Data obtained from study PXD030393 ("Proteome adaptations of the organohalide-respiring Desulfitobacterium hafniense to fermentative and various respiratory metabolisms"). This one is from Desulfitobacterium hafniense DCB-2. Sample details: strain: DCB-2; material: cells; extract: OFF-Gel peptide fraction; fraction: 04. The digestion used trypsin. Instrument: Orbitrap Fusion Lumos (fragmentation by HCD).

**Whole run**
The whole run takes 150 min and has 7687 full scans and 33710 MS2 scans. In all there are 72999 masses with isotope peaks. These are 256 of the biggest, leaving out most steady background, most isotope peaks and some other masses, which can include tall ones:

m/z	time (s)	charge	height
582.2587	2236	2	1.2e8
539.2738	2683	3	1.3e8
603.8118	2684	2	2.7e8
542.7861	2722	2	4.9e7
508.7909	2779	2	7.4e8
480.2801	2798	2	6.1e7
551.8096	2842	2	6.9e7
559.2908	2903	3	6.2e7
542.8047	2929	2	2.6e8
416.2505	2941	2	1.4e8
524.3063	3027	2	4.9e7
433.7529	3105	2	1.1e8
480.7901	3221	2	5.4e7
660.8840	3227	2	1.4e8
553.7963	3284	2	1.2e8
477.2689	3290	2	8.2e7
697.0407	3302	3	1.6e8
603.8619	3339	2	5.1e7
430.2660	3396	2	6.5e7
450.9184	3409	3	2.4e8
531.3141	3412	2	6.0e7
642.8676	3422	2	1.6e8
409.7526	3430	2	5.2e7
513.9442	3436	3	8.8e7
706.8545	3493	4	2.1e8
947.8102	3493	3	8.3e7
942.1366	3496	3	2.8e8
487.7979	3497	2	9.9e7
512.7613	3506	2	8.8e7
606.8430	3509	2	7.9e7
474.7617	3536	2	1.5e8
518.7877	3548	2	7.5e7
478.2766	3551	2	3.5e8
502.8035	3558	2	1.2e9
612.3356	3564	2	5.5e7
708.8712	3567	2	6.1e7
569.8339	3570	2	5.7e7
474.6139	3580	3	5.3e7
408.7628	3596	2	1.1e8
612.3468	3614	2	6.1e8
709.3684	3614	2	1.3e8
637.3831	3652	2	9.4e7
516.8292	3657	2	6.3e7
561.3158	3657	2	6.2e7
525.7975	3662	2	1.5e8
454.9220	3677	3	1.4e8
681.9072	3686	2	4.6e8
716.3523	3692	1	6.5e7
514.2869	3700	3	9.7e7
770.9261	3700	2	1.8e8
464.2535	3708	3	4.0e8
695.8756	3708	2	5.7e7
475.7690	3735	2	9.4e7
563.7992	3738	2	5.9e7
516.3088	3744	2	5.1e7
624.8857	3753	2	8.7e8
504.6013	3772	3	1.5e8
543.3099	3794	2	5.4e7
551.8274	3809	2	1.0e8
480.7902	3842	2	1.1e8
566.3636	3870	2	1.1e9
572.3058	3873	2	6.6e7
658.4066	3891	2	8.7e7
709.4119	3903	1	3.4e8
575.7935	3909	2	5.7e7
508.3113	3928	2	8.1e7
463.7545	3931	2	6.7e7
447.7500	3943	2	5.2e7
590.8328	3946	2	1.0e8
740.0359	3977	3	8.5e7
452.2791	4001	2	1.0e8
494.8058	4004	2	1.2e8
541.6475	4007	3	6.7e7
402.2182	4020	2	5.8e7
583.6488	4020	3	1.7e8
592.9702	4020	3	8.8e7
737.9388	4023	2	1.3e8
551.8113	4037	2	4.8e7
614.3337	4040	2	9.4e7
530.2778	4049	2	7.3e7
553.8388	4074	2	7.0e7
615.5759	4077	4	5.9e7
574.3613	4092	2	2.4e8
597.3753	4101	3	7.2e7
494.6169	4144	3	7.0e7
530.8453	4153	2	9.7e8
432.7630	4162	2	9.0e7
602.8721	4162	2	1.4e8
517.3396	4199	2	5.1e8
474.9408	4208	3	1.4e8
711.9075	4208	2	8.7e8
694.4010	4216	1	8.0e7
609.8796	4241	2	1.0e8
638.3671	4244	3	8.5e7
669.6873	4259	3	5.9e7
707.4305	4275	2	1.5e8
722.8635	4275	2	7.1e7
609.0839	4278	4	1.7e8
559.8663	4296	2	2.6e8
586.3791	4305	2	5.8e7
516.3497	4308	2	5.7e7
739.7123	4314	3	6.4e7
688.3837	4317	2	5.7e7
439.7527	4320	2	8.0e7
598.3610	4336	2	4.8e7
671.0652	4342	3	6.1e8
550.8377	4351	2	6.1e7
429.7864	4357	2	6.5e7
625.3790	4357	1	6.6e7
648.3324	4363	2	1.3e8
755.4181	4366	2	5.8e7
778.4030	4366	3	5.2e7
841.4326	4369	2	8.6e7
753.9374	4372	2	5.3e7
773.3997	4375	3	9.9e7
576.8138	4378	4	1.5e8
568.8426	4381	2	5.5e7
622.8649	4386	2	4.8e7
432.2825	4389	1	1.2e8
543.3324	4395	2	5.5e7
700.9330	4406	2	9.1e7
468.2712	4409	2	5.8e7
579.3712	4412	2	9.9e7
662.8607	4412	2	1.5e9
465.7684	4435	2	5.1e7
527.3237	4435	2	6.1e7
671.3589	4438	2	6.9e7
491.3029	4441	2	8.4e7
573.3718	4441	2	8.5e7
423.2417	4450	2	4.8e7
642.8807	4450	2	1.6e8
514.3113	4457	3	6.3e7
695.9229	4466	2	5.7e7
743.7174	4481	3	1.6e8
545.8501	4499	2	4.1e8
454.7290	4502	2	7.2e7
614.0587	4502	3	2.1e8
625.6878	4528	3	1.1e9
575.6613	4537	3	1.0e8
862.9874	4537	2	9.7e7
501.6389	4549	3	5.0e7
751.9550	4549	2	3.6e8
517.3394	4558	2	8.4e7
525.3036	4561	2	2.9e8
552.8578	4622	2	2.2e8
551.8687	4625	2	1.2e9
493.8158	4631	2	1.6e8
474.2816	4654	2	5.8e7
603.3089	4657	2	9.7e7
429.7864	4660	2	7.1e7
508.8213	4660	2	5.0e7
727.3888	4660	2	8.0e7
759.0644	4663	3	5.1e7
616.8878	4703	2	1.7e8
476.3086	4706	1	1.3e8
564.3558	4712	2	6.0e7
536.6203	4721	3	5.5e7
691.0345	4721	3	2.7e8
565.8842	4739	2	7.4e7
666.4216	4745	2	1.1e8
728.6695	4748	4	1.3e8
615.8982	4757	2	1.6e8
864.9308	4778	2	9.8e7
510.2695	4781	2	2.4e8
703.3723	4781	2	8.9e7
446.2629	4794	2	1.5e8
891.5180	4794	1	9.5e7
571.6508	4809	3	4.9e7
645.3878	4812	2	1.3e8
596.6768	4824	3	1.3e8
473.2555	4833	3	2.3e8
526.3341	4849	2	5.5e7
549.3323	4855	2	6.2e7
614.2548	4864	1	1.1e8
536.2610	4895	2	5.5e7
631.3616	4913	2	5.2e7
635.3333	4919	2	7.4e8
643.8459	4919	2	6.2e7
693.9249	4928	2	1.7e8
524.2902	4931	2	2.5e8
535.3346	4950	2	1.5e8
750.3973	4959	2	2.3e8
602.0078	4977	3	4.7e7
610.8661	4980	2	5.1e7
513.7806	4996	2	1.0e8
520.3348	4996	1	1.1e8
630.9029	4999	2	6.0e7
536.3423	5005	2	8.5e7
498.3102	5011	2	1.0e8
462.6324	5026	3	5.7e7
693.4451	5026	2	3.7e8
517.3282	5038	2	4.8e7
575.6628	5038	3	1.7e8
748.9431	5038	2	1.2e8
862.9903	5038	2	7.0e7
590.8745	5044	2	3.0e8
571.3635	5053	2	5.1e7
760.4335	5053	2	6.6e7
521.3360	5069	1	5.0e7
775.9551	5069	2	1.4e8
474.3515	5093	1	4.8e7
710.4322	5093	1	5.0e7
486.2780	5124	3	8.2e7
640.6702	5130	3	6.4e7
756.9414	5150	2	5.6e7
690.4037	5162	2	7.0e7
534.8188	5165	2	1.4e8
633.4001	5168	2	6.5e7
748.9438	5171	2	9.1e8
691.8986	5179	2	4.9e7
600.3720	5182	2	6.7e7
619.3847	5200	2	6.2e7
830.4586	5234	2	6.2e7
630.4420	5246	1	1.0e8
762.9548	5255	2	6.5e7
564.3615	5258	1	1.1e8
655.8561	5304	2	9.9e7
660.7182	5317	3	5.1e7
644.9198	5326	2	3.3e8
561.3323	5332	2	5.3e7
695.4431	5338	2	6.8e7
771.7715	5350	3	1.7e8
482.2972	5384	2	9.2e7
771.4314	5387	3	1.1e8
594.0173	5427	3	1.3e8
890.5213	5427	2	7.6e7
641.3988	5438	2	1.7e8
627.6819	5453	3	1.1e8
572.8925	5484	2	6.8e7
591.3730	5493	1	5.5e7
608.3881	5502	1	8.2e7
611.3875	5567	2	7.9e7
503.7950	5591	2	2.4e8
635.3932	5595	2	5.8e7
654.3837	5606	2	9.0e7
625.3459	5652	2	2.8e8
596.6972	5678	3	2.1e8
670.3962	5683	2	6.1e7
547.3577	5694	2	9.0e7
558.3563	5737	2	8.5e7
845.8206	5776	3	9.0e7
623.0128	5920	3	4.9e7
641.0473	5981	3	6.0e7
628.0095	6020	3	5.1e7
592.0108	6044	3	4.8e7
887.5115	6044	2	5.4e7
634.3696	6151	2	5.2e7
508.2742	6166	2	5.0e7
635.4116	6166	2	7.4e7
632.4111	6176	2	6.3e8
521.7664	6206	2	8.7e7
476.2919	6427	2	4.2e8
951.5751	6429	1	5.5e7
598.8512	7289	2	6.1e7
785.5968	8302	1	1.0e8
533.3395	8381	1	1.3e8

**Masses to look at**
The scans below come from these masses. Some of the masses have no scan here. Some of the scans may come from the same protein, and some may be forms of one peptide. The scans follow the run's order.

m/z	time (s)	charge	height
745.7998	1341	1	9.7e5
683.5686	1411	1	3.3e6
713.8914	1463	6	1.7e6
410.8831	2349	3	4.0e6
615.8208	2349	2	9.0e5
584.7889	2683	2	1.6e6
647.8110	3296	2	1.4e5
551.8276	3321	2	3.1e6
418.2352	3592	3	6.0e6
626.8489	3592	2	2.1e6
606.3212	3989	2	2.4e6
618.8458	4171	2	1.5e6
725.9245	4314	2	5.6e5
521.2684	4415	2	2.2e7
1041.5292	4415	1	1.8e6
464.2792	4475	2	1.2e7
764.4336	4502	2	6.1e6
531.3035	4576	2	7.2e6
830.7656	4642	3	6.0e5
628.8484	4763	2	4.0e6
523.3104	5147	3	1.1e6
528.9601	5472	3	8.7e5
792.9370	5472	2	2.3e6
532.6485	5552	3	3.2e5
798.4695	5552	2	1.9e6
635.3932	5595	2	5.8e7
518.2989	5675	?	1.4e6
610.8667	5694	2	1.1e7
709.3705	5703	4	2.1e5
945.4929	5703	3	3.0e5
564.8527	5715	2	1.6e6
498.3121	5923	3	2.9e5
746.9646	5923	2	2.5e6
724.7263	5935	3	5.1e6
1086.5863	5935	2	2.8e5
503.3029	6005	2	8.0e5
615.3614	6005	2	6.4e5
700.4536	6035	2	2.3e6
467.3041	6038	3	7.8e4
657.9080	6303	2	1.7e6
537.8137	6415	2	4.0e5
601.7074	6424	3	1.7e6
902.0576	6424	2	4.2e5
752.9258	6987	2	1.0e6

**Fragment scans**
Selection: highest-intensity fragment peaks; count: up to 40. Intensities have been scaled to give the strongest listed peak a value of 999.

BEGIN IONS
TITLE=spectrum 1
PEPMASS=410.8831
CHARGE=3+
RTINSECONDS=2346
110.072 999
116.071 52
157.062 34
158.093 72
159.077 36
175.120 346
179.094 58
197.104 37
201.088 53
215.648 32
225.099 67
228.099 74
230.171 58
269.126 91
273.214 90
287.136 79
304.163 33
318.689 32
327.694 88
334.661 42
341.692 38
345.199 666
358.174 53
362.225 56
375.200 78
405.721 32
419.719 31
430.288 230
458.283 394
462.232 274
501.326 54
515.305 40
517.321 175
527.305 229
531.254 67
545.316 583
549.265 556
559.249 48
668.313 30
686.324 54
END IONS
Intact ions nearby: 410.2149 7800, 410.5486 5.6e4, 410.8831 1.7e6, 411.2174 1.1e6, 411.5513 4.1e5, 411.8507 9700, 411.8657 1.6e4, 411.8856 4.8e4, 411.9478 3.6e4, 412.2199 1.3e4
Shortlist:
#1 [TMT6plex]-DISHSSAER: 99%
Fragment annotation: 175.120 y1; 304.163 y2; 375.200 y3; 462.232 y4; 549.265 y5; 686.324 y6; 345.199 b1; 458.283 b2; 545.316 b3; 341.692 b4++; 158.093 y1-NH3; 287.136 y2-NH3; 358.174 y3-NH3; 531.254 y5-H2O; 668.313 y6-H2O; 334.661 y6-H2O++; 527.305 b3-H2O; 419.719 b6-H2O++; 430.288 a2; 517.321 a3; 159.077 SA internal; 197.104 SH-CO internal; 201.088 AE internal; 225.099 SH internal; 110.072 Imm-H; 230.171 tag ion

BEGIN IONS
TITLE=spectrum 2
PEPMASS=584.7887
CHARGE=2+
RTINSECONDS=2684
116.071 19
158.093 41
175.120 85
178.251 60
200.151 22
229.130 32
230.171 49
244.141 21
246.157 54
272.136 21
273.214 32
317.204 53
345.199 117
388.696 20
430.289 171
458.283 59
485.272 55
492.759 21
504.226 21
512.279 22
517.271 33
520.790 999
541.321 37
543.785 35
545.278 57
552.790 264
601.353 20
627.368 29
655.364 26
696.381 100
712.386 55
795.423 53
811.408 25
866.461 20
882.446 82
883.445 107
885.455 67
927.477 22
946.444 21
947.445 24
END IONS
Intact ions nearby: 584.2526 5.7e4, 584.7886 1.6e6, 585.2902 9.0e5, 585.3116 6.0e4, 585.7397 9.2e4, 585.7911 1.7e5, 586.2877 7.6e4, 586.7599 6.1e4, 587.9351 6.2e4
Shortlist:
#1 [TMT6plex]-DIM[Oxidation]NGM[Oxidation]AR: 99%
Fragment annotation: 175.120 y1; 246.157 y2; 345.199 b1; 458.283 b2; 158.093 y1-NH3; 229.130 y2-NH3; 541.321 b3-CH4SO; 655.364 b4-CH4SO; 712.386 b5-CH4SO; 317.204 a1; 430.289 a2; 552.790 precursor-CH4SO++; 230.171 tag ion

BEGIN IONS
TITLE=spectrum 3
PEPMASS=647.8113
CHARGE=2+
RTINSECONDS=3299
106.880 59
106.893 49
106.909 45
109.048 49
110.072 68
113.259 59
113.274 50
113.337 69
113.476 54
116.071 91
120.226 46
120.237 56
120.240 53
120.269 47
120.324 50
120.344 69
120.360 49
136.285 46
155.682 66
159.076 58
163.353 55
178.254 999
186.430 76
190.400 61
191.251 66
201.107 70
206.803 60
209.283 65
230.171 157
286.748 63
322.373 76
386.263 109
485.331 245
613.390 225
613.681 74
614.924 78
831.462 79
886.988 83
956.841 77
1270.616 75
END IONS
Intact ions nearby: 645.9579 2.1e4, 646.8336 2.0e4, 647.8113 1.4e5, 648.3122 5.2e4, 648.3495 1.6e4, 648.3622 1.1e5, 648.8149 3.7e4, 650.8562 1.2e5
Shortlist:
#1 [TMT6plex]-GVVQM[Oxidation]AGC[Carbamidomethyl]NN: 55%
Fragment annotation: 386.263 b2; 485.331 b3; 613.390 b4; 831.462 b6; 230.171 tag ion

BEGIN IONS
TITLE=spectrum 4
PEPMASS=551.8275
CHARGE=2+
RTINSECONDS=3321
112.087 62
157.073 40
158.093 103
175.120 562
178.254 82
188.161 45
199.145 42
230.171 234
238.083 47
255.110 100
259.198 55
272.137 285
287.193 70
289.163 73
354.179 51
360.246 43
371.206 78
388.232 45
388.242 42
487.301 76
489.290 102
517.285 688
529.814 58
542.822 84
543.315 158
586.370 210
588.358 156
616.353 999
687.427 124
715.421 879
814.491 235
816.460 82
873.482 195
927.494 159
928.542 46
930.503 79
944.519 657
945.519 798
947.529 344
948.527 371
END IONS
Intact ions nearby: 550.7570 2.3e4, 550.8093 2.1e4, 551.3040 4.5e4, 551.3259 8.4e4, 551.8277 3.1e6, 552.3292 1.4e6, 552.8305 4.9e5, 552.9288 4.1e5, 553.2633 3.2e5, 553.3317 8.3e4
Shortlist:
#1 [TMT6plex]-GTEVVVNR: 99%
Fragment annotation: 175.120 y1; 289.163 y2; 388.232 y3; 487.301 y4; 586.370 y5; 816.460 y7; 287.193 b1; 388.242 b2; 517.285 b3; 616.353 b4; 715.421 b5; 814.491 b6; 928.542 b7; 158.093 y1-NH3; 272.137 y2-NH3; 371.206 y3-NH3; 259.198 a1; 360.246 a2; 489.290 a3; 588.358 a4; 687.427 a5; 542.822 precursor-H2O++; 543.315 precursor-NH3++; 199.145 VV internal; 112.087 Imm-R-NH3; 230.171 tag ion

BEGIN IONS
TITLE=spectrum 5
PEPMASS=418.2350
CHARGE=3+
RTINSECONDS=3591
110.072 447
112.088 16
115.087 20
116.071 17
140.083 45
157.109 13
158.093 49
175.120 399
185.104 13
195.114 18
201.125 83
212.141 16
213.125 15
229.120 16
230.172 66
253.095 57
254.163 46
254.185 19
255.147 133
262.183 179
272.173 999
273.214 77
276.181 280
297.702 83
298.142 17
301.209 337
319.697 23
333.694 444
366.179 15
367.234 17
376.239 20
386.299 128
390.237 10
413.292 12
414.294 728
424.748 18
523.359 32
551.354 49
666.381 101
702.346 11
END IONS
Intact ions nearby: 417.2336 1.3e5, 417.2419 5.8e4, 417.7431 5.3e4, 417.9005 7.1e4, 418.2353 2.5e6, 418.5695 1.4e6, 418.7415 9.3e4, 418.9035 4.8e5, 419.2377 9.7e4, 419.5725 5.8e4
Shortlist:
#1 [TMT6plex]-ALHDLSDPR: 99%
Fragment annotation: 175.120 y1; 272.173 y2; 702.346 y6; 301.209 b1; 414.294 b2; 551.354 b3; 276.181 b3++; 666.381 b4; 333.694 b4++; 390.237 b5++; 157.109 y1-H2O; 158.093 y1-NH3; 254.163 y2-H2O; 255.147 y2-NH3; 424.748 b6-H2O++; 273.214 a1; 386.299 a2; 523.359 a3; 201.125 LS internal; 229.120 DL internal; 253.095 HD internal; 366.179 LHD internal; 110.072 Imm-H; 112.088 Imm-R-NH3; 230.172 tag ion

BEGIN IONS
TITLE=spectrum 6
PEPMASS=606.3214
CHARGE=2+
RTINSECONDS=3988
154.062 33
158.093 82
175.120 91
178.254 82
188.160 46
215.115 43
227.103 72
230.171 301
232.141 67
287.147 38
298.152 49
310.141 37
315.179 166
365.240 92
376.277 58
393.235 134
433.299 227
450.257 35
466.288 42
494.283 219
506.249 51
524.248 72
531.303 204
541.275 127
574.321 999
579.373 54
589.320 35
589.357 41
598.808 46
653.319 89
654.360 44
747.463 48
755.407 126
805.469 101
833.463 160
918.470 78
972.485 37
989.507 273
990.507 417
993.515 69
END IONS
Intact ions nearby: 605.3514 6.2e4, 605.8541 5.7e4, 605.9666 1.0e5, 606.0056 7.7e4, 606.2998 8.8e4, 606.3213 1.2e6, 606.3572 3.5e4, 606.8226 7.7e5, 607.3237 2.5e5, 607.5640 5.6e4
Shortlist:
#1 [TMT6plex]-YTLPEM[Oxidation]GR: 99%
Fragment annotation: 175.120 y1; 232.141 y2; 393.235 b1; 494.283 b2; 833.463 b5; 158.093 y1-NH3; 215.115 y2-NH3; 315.179 y3-CH4SO; 541.275 y5-CH4SO; 654.360 y6-CH4SO; 755.407 y7-CH4SO; 589.357 b3-H2O; 365.240 a1; 466.288 a2; 579.373 a3; 805.469 a5; 574.321 precursor-CH4SO++; 230.171 tag ion

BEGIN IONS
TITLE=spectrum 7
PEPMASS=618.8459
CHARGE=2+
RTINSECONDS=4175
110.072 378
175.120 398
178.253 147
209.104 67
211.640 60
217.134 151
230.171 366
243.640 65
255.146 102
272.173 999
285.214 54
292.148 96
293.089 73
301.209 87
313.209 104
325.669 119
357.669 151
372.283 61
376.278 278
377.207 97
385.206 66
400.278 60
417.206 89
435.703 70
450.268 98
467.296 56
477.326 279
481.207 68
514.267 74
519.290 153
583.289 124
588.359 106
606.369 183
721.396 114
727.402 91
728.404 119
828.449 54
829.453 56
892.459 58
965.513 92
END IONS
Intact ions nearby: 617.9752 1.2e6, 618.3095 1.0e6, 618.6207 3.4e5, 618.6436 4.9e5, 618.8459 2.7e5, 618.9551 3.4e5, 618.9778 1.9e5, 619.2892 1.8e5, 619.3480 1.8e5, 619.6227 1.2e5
Shortlist:
#1 [TMT6plex]-AVYSISDPR: 98%
Fragment annotation: 175.120 y1; 272.173 y2; 301.209 b1; 400.278 b2; 965.513 b7; 255.146 y2-NH3; 372.283 a2; 230.171 tag ion

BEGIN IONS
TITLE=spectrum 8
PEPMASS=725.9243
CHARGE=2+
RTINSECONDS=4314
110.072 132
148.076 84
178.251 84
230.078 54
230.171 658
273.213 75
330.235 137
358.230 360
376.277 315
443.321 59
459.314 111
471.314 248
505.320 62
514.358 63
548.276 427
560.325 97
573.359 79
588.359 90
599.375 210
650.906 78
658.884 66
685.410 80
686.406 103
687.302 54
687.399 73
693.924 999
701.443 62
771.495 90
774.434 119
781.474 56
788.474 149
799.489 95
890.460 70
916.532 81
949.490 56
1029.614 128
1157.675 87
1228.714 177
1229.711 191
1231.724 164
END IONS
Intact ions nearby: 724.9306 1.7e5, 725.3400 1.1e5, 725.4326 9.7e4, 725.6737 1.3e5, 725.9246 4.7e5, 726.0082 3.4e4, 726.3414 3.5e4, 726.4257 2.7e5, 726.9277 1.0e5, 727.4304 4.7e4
Shortlist:
#1 [TMT6plex]-QLQSLM[Oxidation]EK[TMT6plex]: 99%
Fragment annotation: 376.277 y1; 505.320 y2; 358.230 b1; 471.314 b2; 599.375 b3; 686.406 b4; 799.489 b5; 588.359 y3-CH4SO; 701.443 y4-CH4SO; 788.474 y5-CH4SO; 916.532 y6-CH4SO; 1029.614 y7-CH4SO; 781.474 b5-H2O; 330.235 a1; 443.321 a2; 771.495 a5; 693.924 precursor-CH4SO++; 230.171 tag ion

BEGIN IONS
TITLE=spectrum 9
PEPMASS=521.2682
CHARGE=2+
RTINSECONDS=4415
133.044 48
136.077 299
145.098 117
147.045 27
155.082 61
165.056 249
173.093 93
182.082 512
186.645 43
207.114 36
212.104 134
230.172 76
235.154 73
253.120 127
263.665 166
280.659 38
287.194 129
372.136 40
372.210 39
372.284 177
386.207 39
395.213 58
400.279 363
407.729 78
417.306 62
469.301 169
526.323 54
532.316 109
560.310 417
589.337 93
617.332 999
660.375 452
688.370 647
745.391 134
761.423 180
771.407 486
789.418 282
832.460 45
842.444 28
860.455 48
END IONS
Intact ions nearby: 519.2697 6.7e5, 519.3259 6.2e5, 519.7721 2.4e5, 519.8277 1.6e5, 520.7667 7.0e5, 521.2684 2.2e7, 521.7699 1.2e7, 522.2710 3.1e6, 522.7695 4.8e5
Shortlist:
#1 [TMT6plex]-GIC[Carbamidomethyl]GATAY: 99%
Fragment annotation: 182.082 y1; 253.120 y2; 287.194 b1; 400.279 b2; 560.310 b3; 617.332 b4; 688.370 b5; 789.418 b6; 860.455 b7; 771.407 b6-H2O; 842.444 b7-H2O; 372.284 a2; 532.316 a3; 589.337 a4; 660.375 a5; 761.423 a6; 832.460 a7; 145.098 AT-CO internal; 155.082 AT-H2O internal; 173.093 AT internal; 133.044 Imm-C(cam); 136.077 Imm-Y; 230.172 tag ion

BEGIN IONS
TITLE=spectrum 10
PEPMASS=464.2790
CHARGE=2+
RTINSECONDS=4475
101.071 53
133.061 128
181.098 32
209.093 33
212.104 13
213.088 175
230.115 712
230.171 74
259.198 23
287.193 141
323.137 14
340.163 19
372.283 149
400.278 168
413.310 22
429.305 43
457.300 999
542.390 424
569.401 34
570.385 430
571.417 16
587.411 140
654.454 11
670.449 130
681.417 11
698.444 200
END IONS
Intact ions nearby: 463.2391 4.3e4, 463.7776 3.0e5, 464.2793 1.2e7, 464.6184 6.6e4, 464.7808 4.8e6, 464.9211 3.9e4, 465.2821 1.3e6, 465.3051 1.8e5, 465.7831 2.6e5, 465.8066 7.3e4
Shortlist:
#1 [TMT6plex]-GIGIQPN: 99%
Fragment annotation: 133.061 y1; 230.115 y2; 287.193 b1; 400.278 b2; 457.300 b3; 570.385 b4; 698.444 b5; 212.104 y2-H2O; 213.088 y2-NH3; 340.163 y3-H2O; 681.417 b5-NH3; 259.198 a1; 372.283 a2; 429.305 a3; 542.390 a4; 670.449 a5; 101.071 Imm-Q; 230.171 tag ion

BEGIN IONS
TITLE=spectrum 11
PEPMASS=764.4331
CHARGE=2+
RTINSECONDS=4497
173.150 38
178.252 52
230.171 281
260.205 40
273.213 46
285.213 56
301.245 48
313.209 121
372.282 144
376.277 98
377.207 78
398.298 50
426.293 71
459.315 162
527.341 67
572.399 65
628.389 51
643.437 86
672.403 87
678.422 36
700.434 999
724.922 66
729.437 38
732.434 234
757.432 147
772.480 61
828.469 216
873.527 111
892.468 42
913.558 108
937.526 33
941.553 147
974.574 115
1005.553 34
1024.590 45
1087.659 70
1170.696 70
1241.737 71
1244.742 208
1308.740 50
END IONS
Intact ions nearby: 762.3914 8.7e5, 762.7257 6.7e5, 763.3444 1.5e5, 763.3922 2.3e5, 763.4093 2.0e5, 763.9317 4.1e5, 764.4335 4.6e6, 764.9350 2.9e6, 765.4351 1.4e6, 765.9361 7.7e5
Shortlist:
#1 [TMT6plex]-M[Oxidation]ITTEAIM[Oxidation]K[TMT6plex]: 90%
Fragment annotation: 376.277 y1; 937.526 y6; 377.207 b1; 892.468 b6; 1005.553 b7; 459.315 y2-CH4SO; 572.399 y3-CH4SO; 643.437 y4-CH4SO; 772.480 y5-CH4SO; 873.527 y6-CH4SO; 974.574 y7-CH4SO; 1087.659 y8-CH4SO; 426.293 b2-CH4SO; 527.341 b3-CH4SO; 628.389 b4-CH4SO; 757.432 b5-CH4SO; 828.469 b6-CH4SO; 941.553 b7-CH4SO; 732.434 precursor-CH4SO++; 230.171 tag ion

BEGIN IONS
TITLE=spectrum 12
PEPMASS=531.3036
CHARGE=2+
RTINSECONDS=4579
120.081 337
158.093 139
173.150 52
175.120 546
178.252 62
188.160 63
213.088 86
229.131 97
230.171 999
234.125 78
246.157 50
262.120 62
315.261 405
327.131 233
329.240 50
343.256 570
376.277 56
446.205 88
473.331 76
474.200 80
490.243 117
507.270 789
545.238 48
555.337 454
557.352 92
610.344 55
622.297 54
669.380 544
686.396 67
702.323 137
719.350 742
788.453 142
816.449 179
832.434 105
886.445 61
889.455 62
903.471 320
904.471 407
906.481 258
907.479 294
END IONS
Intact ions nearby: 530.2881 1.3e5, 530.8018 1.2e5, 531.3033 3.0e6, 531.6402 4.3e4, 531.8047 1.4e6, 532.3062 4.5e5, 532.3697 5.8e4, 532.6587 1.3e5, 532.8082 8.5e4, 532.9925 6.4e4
Shortlist:
#1 [TMT6plex]-LPDNFAR: 99%
Fragment annotation: 175.120 y1; 246.157 y2; 507.270 y4; 622.297 y5; 719.350 y6; 343.256 b1; 555.337 b3; 669.380 b4; 816.449 b5; 158.093 y1-NH3; 229.131 y2-NH3; 490.243 y4-NH3; 702.323 y6-NH3; 315.261 a1; 788.453 a5; 213.088 PD internal; 234.125 NF-CO internal; 262.120 NF internal; 327.131 PDN internal; 474.200 PDNF internal; 545.238 PDNFA internal; 120.081 Imm-F; 230.171 tag ion

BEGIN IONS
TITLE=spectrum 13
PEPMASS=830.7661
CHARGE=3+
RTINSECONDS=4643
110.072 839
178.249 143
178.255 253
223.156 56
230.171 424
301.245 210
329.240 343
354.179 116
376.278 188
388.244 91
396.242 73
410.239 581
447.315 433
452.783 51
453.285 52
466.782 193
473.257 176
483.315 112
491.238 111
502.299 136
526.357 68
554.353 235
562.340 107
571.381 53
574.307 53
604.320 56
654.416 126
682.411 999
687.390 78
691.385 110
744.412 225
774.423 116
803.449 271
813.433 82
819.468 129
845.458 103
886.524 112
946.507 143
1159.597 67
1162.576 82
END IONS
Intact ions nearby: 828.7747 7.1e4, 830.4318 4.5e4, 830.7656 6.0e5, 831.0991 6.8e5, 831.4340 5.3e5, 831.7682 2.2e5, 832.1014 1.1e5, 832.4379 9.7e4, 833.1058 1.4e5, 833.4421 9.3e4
Shortlist:
#1 [TMT6plex]-VPGAQHLAFNSETAM[Oxidation]EDAK[TMT6plex]: 99%
Fragment annotation: 376.278 y1; 447.315 y2; 562.340 y3; 691.385 y4; 329.240 b1; 483.315 b3; 554.353 b4; 682.411 b5; 819.468 b6; 410.239 b6++; 466.782 b7++; 502.299 b8++; 774.423 y5-CH4SO; 845.458 y6-CH4SO; 946.507 y7-CH4SO; 301.245 a1; 526.357 a4; 654.416 a5; 354.179 PGAQ internal; 491.238 PGAQH internal; 604.320 PGAQHL internal; 110.072 Imm-H; 230.171 tag ion

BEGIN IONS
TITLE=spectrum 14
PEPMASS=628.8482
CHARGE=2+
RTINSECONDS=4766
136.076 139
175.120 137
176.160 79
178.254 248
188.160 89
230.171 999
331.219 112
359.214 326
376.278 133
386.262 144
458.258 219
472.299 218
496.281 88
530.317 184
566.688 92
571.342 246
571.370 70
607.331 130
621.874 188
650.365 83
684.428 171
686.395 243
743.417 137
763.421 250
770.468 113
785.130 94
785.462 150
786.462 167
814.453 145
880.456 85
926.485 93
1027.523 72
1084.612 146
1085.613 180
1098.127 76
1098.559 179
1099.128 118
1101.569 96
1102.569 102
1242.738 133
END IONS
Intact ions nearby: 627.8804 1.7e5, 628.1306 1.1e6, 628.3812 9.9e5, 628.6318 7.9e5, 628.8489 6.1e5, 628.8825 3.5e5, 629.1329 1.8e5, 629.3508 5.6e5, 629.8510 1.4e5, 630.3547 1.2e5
Shortlist:
#1 [TMT6plex]-FTEVGYVGR: 90%
Fragment annotation: 175.120 y1; 650.365 y6; 880.456 y8; 607.331 b3; 763.421 b5; 926.485 b6; 136.076 Imm-Y; 230.171 tag ion

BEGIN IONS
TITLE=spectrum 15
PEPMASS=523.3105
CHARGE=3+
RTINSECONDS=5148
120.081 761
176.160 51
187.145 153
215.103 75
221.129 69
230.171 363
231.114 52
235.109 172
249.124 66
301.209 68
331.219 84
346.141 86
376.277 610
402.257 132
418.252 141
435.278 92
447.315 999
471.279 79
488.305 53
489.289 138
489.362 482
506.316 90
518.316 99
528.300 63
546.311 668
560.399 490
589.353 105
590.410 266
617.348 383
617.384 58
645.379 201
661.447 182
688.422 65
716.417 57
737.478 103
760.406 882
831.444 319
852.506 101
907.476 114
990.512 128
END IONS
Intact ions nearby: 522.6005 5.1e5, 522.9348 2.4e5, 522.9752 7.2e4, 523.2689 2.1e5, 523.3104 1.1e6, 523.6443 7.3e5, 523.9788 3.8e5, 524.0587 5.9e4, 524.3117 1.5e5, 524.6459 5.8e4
Shortlist: no confident match

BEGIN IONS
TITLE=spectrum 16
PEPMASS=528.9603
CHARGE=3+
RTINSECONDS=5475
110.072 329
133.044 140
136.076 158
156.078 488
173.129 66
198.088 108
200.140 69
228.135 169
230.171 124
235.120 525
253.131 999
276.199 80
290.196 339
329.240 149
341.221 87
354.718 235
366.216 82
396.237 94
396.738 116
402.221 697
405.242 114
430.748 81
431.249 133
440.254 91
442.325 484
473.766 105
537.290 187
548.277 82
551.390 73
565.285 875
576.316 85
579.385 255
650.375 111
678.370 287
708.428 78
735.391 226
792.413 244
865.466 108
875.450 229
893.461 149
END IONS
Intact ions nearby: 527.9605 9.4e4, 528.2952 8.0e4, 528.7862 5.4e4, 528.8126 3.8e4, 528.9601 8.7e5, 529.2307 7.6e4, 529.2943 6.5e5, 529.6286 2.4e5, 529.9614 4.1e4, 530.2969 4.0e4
Shortlist:
#1 [TMT6plex]-GDYLGGTVQVIPH: 99%
Fragment annotation: 156.078 y1; 253.131 y2; 366.216 y3; 402.221 b2; 565.285 b3; 678.370 b4; 735.391 b5; 792.413 b6; 893.461 b7; 235.120 y2-H2O; 576.316 y5-NH3; 875.450 b7-H2O; 537.290 a3; 650.375 a4; 865.466 a7; 200.140 VQ-CO internal; 228.135 VQ internal; 341.221 QVI internal; 110.072 Imm-H; 136.076 Imm-Y; 230.171 tag ion

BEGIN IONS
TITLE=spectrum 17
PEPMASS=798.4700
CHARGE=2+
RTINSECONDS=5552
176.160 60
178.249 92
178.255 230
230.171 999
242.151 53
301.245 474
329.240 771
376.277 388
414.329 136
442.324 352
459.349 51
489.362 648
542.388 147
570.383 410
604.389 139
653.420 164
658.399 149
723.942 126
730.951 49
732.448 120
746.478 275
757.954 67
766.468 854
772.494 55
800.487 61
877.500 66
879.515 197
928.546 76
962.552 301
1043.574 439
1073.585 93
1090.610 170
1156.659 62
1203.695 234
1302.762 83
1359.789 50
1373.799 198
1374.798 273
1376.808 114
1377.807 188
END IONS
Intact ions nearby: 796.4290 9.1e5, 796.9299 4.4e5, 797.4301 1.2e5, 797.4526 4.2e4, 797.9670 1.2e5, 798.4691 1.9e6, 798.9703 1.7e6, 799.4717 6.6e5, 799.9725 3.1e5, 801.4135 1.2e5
Shortlist:
#1 [TMT6plex]-VIQM[Oxidation]FQDIK[TMT6plex]: 99%
Fragment annotation: 376.277 y1; 489.362 y2; 604.389 y3; 732.448 y4; 879.515 y5; 329.240 b1; 442.324 b2; 570.383 b3; 962.552 y6-CH4SO; 1090.610 y7-CH4SO; 1203.695 y8-CH4SO; 653.420 b4-CH4SO; 800.487 b5-CH4SO; 928.546 b6-CH4SO; 1043.574 b7-CH4SO; 1156.659 b8-CH4SO; 301.245 a1; 414.329 a2; 542.388 a3; 766.468 precursor-CH4SO++; 242.151 IQ internal; 230.171 tag ion

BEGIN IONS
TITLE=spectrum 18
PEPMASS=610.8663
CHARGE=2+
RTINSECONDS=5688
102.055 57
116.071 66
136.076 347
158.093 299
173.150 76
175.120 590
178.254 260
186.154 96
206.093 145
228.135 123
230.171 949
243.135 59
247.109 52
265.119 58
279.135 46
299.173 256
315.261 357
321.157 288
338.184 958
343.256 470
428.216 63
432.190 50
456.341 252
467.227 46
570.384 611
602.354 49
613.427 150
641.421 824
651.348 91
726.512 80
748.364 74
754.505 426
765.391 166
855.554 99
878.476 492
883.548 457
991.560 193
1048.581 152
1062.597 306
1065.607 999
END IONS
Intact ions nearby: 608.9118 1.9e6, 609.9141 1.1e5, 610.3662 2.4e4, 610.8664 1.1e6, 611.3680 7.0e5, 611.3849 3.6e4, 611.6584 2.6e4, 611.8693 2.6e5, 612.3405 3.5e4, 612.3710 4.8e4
Shortlist:
#1 [TMT6plex]-ILNALEYR: 99%
Fragment annotation: 175.120 y1; 338.184 y2; 467.227 y3; 651.348 y5; 765.391 y6; 878.476 y7; 343.256 b1; 456.341 b2; 570.384 b3; 641.421 b4; 754.505 b5; 883.548 b6; 158.093 y1-NH3; 321.157 y2-NH3; 748.364 y6-NH3; 315.261 a1; 613.427 a4; 726.512 a5; 855.554 a6; 602.354 precursor-NH3++; 228.135 LN internal; 243.135 LE internal; 299.173 LNA internal; 428.216 NALE internal; 102.055 Imm-E; 136.076 Imm-Y; 230.171 tag ion

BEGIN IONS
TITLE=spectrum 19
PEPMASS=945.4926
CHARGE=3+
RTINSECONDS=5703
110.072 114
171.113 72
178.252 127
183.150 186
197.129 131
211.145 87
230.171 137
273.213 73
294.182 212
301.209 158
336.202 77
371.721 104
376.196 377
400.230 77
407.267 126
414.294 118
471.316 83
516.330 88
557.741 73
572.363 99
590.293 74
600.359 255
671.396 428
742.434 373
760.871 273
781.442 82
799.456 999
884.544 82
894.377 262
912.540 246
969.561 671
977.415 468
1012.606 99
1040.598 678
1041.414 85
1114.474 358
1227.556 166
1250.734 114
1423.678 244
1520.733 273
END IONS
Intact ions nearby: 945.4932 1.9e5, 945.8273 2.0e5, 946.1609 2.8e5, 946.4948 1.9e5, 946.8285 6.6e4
Shortlist:
#1 [TMT6plex]-AIGEAAGLGAPLPPVLHM[Oxidation]GSC[Carbamidomethyl]VDNSR: 99%
Fragment annotation: 376.196 y3; 590.293 y5; 894.377 y8; 1041.414 y9; 301.209 b1; 414.294 b2; 471.316 b3; 600.359 b4; 671.396 b5; 742.434 b6; 799.456 b7; 912.540 b8; 969.561 b9; 1040.598 b10; 1250.734 b12; 977.415 y9-CH4SO; 1114.474 y10-CH4SO; 1227.556 y11-CH4SO; 1423.678 y13-CH4SO; 1520.733 y14-CH4SO; 781.442 b7-H2O; 273.213 a1; 572.363 a4; 884.544 a8; 1012.606 a10; 171.113 IG internal; 183.150 PL-CO internal; 197.129 PV internal; 211.145 PL internal; 294.182 PPV internal; 407.267 LPPV internal; 110.072 Imm-H; 230.171 tag ion

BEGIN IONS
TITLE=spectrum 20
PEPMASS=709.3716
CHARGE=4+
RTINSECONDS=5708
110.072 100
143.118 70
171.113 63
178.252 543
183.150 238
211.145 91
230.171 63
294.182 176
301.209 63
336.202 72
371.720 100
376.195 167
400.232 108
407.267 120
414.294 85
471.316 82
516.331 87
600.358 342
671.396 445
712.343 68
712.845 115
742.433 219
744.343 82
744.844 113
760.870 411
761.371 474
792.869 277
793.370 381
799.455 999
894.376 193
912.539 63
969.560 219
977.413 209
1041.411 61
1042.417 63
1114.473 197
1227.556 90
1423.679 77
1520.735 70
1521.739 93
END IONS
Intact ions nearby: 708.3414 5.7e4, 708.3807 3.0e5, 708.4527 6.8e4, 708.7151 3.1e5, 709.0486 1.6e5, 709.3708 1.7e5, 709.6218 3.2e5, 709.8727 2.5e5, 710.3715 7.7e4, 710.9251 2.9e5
Same neutral mass as scan 19, in a different charge state and at about the same time. Shared peaks include that scan's b5, b6, b7, b8, b9, y3, y8 and y9.
Shortlist:
#1 [TMT6plex]-AIGEAAGLGAPLPPVLHM[Oxidation]GSC[Carbamidomethyl]VDNSR: 99%
Fragment annotation: 376.195 y3; 894.376 y8; 1041.411 y9; 744.343 y13++; 792.869 y14++; 301.209 b1; 414.294 b2; 471.316 b3; 600.358 b4; 671.396 b5; 742.433 b6; 799.455 b7; 912.539 b8; 969.560 b9; 977.413 y9-CH4SO; 1114.473 y10-CH4SO; 1227.556 y11-CH4SO; 1423.679 y13-CH4SO; 712.343 y13-CH4SO++; 1520.735 y14-CH4SO; 760.870 y14-CH4SO++; 143.118 IG-CO internal; 171.113 IG internal; 183.150 PL-CO internal; 211.145 PL internal; 294.182 PPV internal; 407.267 LPPV internal; 110.072 Imm-H; 230.171 tag ion; 712.845 y13-CH4SO++ M+1; 744.844 y13++ M+1; 761.371 y14-CH4SO++ M+1; 793.370 y14++ M+1; 1042.417 y9 M+1; 1521.739 y14-CH4SO M+1

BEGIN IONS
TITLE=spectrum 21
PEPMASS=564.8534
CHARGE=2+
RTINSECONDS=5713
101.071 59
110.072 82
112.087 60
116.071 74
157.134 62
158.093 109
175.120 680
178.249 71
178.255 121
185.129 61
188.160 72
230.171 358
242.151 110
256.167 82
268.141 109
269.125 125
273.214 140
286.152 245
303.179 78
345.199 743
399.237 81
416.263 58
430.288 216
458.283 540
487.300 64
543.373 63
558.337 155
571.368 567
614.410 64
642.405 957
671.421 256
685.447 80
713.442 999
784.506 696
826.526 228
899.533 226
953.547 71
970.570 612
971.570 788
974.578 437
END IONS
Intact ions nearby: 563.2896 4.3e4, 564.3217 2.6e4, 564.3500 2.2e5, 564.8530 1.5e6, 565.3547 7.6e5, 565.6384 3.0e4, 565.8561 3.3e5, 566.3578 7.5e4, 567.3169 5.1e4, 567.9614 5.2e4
Shortlist:
#1 [TMT6plex]-DILAALQR: 90%
Fragment annotation: 175.120 y1; 303.179 y2; 416.263 y3; 487.300 y4; 558.337 y5; 671.421 y6; 784.506 y7; 345.199 b1; 458.283 b2; 571.368 b3; 642.405 b4; 713.442 b5; 826.526 b6; 158.093 y1-NH3; 286.152 y2-NH3; 399.237 y3-NH3; 430.288 a2; 543.373 a3; 614.410 a4; 685.447 a5; 157.134 LA-CO internal; 185.129 LA internal; 242.151 LQ internal; 256.167 LAA internal; 101.071 Imm-Q; 112.087 Imm-R-NH3; 230.171 tag ion

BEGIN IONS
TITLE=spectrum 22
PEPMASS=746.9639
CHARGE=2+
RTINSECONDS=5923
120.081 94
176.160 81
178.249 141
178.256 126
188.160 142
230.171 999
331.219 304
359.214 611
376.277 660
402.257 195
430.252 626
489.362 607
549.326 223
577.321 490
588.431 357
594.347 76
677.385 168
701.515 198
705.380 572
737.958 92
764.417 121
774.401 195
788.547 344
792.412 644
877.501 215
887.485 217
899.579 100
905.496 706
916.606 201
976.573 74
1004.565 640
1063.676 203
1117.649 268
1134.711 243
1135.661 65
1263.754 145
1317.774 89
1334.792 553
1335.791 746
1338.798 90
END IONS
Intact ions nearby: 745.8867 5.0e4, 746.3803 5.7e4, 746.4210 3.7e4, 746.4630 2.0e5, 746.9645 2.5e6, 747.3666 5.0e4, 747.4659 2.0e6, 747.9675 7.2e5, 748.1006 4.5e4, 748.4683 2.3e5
Shortlist:
#1 [TMT6plex]-EAFQSLVLK[TMT6plex]: 99%
Fragment annotation: 376.277 y1; 489.362 y2; 588.431 y3; 701.515 y4; 788.547 y5; 916.606 y6; 1063.676 y7; 1134.711 y8; 359.214 b1; 430.252 b2; 577.321 b3; 705.380 b4; 792.412 b5; 905.496 b6; 1004.565 b7; 1117.649 b8; 899.579 y6-NH3; 774.401 b5-H2O; 887.485 b6-H2O; 331.219 a1; 402.257 a2; 549.326 a3; 677.385 a4; 764.417 a5; 877.501 a6; 976.573 a7; 737.958 precursor-H2O++; 120.081 Imm-F; 230.171 tag ion

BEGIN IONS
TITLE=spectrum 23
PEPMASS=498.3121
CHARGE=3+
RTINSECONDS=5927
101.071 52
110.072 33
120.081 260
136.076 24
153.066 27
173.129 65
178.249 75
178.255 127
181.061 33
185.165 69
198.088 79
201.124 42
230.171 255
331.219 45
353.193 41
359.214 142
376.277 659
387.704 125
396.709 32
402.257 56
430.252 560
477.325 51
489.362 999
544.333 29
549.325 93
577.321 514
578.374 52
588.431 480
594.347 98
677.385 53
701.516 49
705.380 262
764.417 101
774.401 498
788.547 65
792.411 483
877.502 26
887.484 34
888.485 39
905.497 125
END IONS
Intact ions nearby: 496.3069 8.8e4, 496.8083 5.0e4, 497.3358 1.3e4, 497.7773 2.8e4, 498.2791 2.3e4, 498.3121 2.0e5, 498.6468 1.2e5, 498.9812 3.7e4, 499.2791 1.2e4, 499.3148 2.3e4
Same neutral mass as scan 22, at another charge and at about the same time. Shared peaks include scan 22's b4, b5, b6, y1, y2, y3, y4 and y5.
Shortlist:
#1 [TMT6plex]-EAFQSLVLK[TMT6plex]: 99%
Fragment annotation: 376.277 y1; 489.362 y2; 588.431 y3; 701.516 y4; 788.547 y5; 359.214 b1; 430.252 b2; 577.321 b3; 705.380 b4; 792.411 b5; 905.497 b6; 774.401 b5-H2O; 887.484 b6-H2O; 331.219 a1; 402.257 a2; 549.325 a3; 677.385 a4; 764.417 a5; 877.502 a6; 173.129 SL-CO internal; 201.124 SL internal; 101.071 Imm-Q; 120.081 Imm-F; 230.171 tag ion

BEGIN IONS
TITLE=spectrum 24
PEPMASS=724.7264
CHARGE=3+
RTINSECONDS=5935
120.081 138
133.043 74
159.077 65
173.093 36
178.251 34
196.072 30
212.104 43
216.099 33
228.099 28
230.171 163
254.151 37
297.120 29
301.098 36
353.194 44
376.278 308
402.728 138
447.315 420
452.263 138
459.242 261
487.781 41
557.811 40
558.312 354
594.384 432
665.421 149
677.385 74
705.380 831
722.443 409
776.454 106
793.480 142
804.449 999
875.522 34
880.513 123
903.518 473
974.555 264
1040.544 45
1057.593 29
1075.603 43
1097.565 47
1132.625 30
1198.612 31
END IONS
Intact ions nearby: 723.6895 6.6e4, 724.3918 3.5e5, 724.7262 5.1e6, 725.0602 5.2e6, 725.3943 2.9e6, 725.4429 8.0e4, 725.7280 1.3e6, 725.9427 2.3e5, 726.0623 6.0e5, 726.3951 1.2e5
Shortlist:
#1 [TMT6plex]-NDVFVVATGC[Carbamidomethyl]SAGAFAK[TMT6plex]: 99%
Fragment annotation: 376.278 y1; 447.315 y2; 594.384 y3; 665.421 y4; 722.443 y5; 793.480 y6; 880.513 y7; 1040.544 y8; 1097.565 y9; 1198.612 y10; 459.242 b2; 558.312 b3; 705.380 b4; 804.449 b5; 903.518 b6; 974.555 b7; 1075.603 b8; 1132.625 b9; 776.454 y6-NH3; 1057.593 b8-H2O; 677.385 a4; 875.522 a6; 159.077 TG internal; 173.093 AT internal; 216.099 SAG internal; 120.081 Imm-F; 133.043 Imm-C(cam); 230.171 tag ion

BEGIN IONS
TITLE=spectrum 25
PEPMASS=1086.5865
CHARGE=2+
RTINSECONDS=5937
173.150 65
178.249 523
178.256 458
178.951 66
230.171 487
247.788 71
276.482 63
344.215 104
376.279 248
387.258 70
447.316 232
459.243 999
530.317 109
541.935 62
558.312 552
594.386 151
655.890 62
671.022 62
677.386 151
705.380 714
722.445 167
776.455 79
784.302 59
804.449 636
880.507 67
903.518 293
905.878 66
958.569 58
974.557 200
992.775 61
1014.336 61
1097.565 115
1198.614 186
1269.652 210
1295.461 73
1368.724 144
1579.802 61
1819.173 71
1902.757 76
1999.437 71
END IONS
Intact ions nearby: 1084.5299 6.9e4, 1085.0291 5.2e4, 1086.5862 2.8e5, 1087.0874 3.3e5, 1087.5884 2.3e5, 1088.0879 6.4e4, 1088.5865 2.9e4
Same neutral mass as scan 24, at another charge and at about the same time. The peaks in common include scan 24's b7, y1, y2, y3, y5, y7, y9 and y10.
Shortlist:
#1 [TMT6plex]-NDVFVVATGC[Carbamidomethyl]SAGAFAK[TMT6plex]: 99%
Fragment annotation: 376.279 y1; 447.316 y2; 594.386 y3; 722.445 y5; 880.507 y7; 1097.565 y9; 1198.614 y10; 1269.652 y11; 1368.724 y12; 344.215 b1; 459.243 b2; 558.312 b3; 705.380 b4; 804.449 b5; 903.518 b6; 974.557 b7; 776.455 y6-NH3; 530.317 a3; 677.386 a4; 230.171 tag ion

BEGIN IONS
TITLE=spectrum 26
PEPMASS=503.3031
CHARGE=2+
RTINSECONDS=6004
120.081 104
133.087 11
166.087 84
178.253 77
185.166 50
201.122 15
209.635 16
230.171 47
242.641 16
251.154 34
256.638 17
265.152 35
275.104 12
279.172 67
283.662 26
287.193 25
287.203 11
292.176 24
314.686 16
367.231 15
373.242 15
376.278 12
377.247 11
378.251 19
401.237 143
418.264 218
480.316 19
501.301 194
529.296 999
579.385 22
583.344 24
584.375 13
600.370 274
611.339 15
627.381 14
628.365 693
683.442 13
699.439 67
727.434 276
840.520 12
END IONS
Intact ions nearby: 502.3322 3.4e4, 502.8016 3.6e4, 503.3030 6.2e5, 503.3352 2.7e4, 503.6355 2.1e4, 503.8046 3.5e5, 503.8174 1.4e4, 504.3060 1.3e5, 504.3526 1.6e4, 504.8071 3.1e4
Shortlist:
#1 [TMT6plex]-GNQVVIF: 99%
Fragment annotation: 166.087 y1; 279.172 y2; 287.193 b1; 401.237 b2; 529.296 b3; 628.365 b4; 727.434 b5; 840.520 b6; 611.339 b4-NH3; 373.242 a2; 501.301 a3; 600.370 a4; 699.439 a5; 120.081 Imm-F; 230.171 tag ion

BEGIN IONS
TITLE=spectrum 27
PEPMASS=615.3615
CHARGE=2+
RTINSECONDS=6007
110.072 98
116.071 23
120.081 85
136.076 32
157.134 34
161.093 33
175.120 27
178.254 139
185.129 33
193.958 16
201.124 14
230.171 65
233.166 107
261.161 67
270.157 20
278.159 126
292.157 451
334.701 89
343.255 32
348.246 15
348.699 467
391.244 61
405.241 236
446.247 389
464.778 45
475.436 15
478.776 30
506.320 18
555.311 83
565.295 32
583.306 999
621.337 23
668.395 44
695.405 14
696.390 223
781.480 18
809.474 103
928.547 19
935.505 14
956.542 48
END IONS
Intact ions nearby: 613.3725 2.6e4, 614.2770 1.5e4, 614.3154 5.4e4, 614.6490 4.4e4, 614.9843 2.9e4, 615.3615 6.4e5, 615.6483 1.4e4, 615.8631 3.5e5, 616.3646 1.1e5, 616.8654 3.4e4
Shortlist:
#1 [TMT6plex]-TDHILFIAA: 99%
Fragment annotation: 161.093 y2; 446.247 b2; 583.306 b3; 696.390 b4; 348.699 b4++; 809.474 b5; 405.241 b5++; 956.542 b6; 478.776 b6++; 565.295 b3-H2O; 555.311 a3; 668.395 a4; 781.480 a5; 928.547 a6; 157.134 IA-CO internal; 185.129 IA internal; 233.166 LF-CO internal; 261.161 LF internal; 110.072 Imm-H; 120.081 Imm-F; 230.171 tag ion

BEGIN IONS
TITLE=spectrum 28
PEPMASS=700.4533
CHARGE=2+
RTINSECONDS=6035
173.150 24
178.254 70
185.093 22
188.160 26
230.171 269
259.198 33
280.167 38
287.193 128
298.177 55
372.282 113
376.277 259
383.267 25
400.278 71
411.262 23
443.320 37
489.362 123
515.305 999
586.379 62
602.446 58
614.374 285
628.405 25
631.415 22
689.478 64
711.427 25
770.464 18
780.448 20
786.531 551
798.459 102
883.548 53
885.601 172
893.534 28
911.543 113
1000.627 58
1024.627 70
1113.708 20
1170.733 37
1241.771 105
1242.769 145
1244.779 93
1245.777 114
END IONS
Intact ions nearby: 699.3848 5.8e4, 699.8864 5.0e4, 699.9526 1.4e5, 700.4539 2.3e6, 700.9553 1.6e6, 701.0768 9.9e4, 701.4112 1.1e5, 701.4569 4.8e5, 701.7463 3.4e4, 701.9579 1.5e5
Shortlist:
#1 [TMT6plex]-GIDVPSLIK[TMT6plex]: 99%
Fragment annotation: 376.277 y1; 489.362 y2; 602.446 y3; 689.478 y4; 786.531 y5; 885.601 y6; 1000.627 y7; 1113.708 y8; 287.193 b1; 400.278 b2; 515.305 b3; 614.374 b4; 711.427 b5; 798.459 b6; 911.543 b7; 1024.627 b8; 780.448 b6-H2O; 893.534 b7-H2O; 259.198 a1; 372.282 a2; 586.379 a4; 770.464 a6; 883.548 a7; 185.093 PS internal; 280.167 PSL-H2O internal; 298.177 PSL internal; 411.262 PSLI internal; 230.171 tag ion

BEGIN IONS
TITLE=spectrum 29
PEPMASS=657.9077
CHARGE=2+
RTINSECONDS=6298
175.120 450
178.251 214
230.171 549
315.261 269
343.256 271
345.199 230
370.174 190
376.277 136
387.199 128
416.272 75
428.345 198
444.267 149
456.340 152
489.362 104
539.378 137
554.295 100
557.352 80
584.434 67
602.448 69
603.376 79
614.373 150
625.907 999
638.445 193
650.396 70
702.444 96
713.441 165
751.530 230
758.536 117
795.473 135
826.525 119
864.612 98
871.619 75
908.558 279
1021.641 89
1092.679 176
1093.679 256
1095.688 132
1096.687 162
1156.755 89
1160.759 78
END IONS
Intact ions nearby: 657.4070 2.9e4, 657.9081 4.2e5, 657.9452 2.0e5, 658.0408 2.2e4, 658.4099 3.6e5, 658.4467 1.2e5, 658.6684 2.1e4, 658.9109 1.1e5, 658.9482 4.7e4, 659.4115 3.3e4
Shortlist:
#1 [TMT6plex]-IIM[Oxidation]VLIPDR: 99%
Fragment annotation: 175.120 y1; 387.199 y3; 343.256 b1; 456.340 b2; 603.376 b3; 702.444 b4; 370.174 y3-NH3; 795.473 y7-CH4SO; 908.558 y8-CH4SO; 539.378 b3-CH4SO; 638.445 b4-CH4SO; 751.530 b5-CH4SO; 864.612 b6-CH4SO; 315.261 a1; 428.345 a2; 625.907 precursor-CH4SO++; 230.171 tag ion

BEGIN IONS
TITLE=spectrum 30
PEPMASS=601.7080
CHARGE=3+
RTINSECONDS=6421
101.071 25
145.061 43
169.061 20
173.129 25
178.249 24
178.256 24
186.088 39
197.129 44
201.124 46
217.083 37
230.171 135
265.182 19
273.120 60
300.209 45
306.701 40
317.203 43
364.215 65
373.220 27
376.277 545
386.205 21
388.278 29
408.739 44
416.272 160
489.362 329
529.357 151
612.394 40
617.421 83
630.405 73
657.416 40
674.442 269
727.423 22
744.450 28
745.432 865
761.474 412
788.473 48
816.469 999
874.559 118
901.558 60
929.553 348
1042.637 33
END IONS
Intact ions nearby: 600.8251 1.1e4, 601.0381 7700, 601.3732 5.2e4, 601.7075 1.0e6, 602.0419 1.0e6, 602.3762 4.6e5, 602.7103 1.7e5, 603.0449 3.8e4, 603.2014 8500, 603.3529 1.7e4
Shortlist:
#1 [TMT6plex]-SVLTDAILSGQIK[TMT6plex]: 99%
Fragment annotation: 376.277 y1; 489.362 y2; 617.421 y3; 674.442 y4; 761.474 y5; 874.559 y6; 317.203 b1; 416.272 b2; 529.357 b3; 630.405 b4; 745.432 b5; 816.469 b6; 929.553 b7; 1042.637 b8; 657.416 y4-NH3; 744.450 y5-NH3; 612.394 b4-H2O; 727.423 b5-H2O; 388.278 a2; 788.473 a6; 901.558 a7; 145.061 SG internal; 173.129 LS-CO internal; 186.088 GQ internal; 201.124 LS internal; 217.083 TD internal; 273.120 SGQ internal; 386.205 LSGQ internal; 101.071 Imm-Q; 230.171 tag ion

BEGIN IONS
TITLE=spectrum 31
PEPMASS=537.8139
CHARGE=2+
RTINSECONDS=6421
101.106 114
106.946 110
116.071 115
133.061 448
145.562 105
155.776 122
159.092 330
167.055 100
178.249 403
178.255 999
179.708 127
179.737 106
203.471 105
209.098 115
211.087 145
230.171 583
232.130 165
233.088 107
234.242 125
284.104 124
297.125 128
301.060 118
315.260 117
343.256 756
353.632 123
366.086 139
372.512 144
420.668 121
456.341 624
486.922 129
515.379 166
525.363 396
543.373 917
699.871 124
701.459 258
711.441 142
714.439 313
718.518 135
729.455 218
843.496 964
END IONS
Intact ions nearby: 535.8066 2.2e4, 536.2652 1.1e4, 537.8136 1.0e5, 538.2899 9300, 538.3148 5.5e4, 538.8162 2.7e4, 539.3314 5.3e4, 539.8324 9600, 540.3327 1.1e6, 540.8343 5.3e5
Shortlist:
#1 [TMT6plex]-LISWNVN: 99%
Fragment annotation: 133.061 y1; 232.130 y2; 343.256 b1; 456.341 b2; 543.373 b3; 729.455 b4; 843.496 b5; 525.363 b3-H2O; 711.441 b4-H2O; 315.260 a1; 515.379 a3; 701.459 a4; 159.092 Imm-W; 230.171 tag ion

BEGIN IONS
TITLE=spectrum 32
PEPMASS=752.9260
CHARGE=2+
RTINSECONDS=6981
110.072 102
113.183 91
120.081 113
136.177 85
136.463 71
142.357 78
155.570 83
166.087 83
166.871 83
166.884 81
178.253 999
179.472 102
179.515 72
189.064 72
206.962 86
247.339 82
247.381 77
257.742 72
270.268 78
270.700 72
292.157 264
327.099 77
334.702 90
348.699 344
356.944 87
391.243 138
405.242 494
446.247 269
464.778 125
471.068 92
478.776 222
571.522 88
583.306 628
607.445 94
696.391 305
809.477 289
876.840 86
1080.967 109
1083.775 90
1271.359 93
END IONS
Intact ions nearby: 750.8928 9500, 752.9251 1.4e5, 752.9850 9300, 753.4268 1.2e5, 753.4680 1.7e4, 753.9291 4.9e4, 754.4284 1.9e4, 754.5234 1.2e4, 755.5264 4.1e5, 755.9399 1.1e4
Compared with scan 27, the neutral mass is about 275.13 Da heavier. Recurring here: that scan's b2, b3, b4, b5 and b6++.
Shortlist:
#1 [TMT6plex]-TDHILFIAAGAF: 99%
Fragment annotation: 166.087 y1; 446.247 b2; 583.306 b3; 696.391 b4; 809.477 b5; 478.776 b6++; 110.072 Imm-H; 120.081 Imm-F

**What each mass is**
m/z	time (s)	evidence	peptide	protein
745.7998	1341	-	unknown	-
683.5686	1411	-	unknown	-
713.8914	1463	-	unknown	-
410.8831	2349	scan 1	[TMT6plex]-DISHSSAER	Adenylosuccinate lyase (B8FP00)
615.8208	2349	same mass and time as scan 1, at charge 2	[TMT6plex]-DISHSSAER	Adenylosuccinate lyase (B8FP00)
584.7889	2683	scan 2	[TMT6plex]-DIM[Oxidation]NGM[Oxidation]AR	Citrate synthase (B8FY79)
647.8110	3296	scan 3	[TMT6plex]-GVVQM[Oxidation]AGC[Carbamidomethyl]NN (uncertain)	Carbon monoxide dehydrogenase (B8FXA3), if the peptide is right
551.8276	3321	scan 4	[TMT6plex]-GTEVVVNR	Uncharacterized protein (B8FP51)
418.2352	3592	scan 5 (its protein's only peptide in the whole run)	[TMT6plex]-ALHDLSDPR	16S rRNA (cytosine(967)-C(5))-methyltransferase (B8FS79) (rests on one peptide)
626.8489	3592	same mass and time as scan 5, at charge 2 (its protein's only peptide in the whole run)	[TMT6plex]-ALHDLSDPR	16S rRNA (cytosine(967)-C(5))-methyltransferase (B8FS79) (rests on one peptide)
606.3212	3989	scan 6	[TMT6plex]-YTLPEM[Oxidation]GR	Adenylosuccinate lyase (B8FP00)
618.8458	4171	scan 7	[TMT6plex]-AVYSISDPR	Citrate synthase (B8FY79)
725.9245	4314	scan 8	[TMT6plex]-QLQSLM[Oxidation]EK[TMT6plex]	Methyl-accepting chemotaxis sensory transducer with Cache sensor (B8G2H9)
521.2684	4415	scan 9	[TMT6plex]-GIC[Carbamidomethyl]GATAY	Carbon monoxide dehydrogenase (B8FXA3)
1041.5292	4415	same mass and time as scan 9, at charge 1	[TMT6plex]-GIC[Carbamidomethyl]GATAY	Carbon monoxide dehydrogenase (B8FXA3)
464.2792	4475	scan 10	[TMT6plex]-GIGIQPN	pyrG
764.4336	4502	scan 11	[TMT6plex]-M[Oxidation]ITTEAIM[Oxidation]K[TMT6plex]	Carbon monoxide dehydrogenase (B8FXA3)
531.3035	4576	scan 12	[TMT6plex]-LPDNFAR	Citrate synthase (B8FY79)
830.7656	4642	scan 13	[TMT6plex]-VPGAQHLAFNSETAM[Oxidation]EDAK[TMT6plex]	Carbon monoxide dehydrogenase (B8FXA3)
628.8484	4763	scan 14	[TMT6plex]-FTEVGYVGR	hslU
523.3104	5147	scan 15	unknown	-
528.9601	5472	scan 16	[TMT6plex]-GDYLGGTVQVIPH	pyrG
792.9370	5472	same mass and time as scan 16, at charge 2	[TMT6plex]-GDYLGGTVQVIPH	pyrG
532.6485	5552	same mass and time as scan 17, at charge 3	[TMT6plex]-VIQM[Oxidation]FQDIK[TMT6plex]	Citrate synthase (B8FY79)
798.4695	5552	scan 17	[TMT6plex]-VIQM[Oxidation]FQDIK[TMT6plex]	Citrate synthase (B8FY79)
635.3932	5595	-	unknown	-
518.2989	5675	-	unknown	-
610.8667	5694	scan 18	[TMT6plex]-ILNALEYR	Carbon monoxide dehydrogenase (B8FXA3)
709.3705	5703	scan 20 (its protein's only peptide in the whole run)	[TMT6plex]-AIGEAAGLGAPLPPVLHM[Oxidation]GSC[Carbamidomethyl]VDNSR	Carbon monoxide dehydrogenase (B8FX59) (rests on one peptide)
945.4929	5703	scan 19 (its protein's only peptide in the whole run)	[TMT6plex]-AIGEAAGLGAPLPPVLHM[Oxidation]GSC[Carbamidomethyl]VDNSR	Carbon monoxide dehydrogenase (B8FX59) (rests on one peptide)
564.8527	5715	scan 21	[TMT6plex]-DILAALQR	-
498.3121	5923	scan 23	[TMT6plex]-EAFQSLVLK[TMT6plex]	Adenylosuccinate lyase (B8FP00)
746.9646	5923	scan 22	[TMT6plex]-EAFQSLVLK[TMT6plex]	Adenylosuccinate lyase (B8FP00)
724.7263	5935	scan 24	[TMT6plex]-NDVFVVATGC[Carbamidomethyl]SAGAFAK[TMT6plex]	Carbon monoxide dehydrogenase (B8FXA3)
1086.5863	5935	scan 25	[TMT6plex]-NDVFVVATGC[Carbamidomethyl]SAGAFAK[TMT6plex]	Carbon monoxide dehydrogenase (B8FXA3)
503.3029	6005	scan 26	[TMT6plex]-GNQVVIF	CheW protein (B8FTN7)
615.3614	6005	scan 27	[TMT6plex]-TDHILFIAA	hslU
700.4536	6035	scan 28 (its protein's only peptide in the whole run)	[TMT6plex]-GIDVPSLIK[TMT6plex]	DUF1858 domain-containing protein (B8FZQ7) (rests on one peptide)
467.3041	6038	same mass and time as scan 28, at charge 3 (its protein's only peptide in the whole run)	[TMT6plex]-GIDVPSLIK[TMT6plex]	DUF1858 domain-containing protein (B8FZQ7) (rests on one peptide)
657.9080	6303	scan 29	[TMT6plex]-IIM[Oxidation]VLIPDR	CheW protein (B8FTN7)
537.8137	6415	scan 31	[TMT6plex]-LISWNVN	Exodeoxyribonuclease III Xth (B8FWT9)
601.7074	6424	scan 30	[TMT6plex]-SVLTDAILSGQIK[TMT6plex]	Carbon monoxide dehydrogenase (B8FXA3)
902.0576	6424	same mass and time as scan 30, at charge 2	[TMT6plex]-SVLTDAILSGQIK[TMT6plex]	Carbon monoxide dehydrogenase (B8FXA3)
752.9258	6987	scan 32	[TMT6plex]-TDHILFIAAGAF	hslU

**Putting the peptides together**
- Scans 1, 6, 22 and 23: 3 peptides of Adenylosuccinate lyase (Dhaf_1473, B8FP00). These scans cover residues 5-12, 302-310 and 387-395 of its 431 residues.
- Scans 2, 7, 12 and 17: 4 peptides of Citrate synthase (Dhaf_0903, B8FY79). These scans cover residues 129-135, 145-152, 289-297 and 334-342 of its 455 residues.
- Scans 9, 11, 13, 18, 24, 25 and 30: 6 peptides of Carbon monoxide dehydrogenase (Dhaf_2798, B8FXA3). These scans cover residues 88-95, 370-397, 447-459, 488-504 and 643-650 of its 672 residues. Scan 3 may belong here too.
- Scans 10 and 16: 2 peptides of CTP synthase (pyrG, Q24MK9). These scans cover residues 105-117 and 201-207 of its 532 residues.
- Scans 14, 27 and 32: 3 peptides of ATP-dependent protease ATPase subunit HslU (hslU, B8FRG8). These scans cover residues 86-94 and 313-324 of its 458 residues.
- Scans 26 and 29: 2 peptides of CheW protein (Dhaf_4120, B8FTN7). These scans cover residues 2-8 and 129-137 of its 151 residues.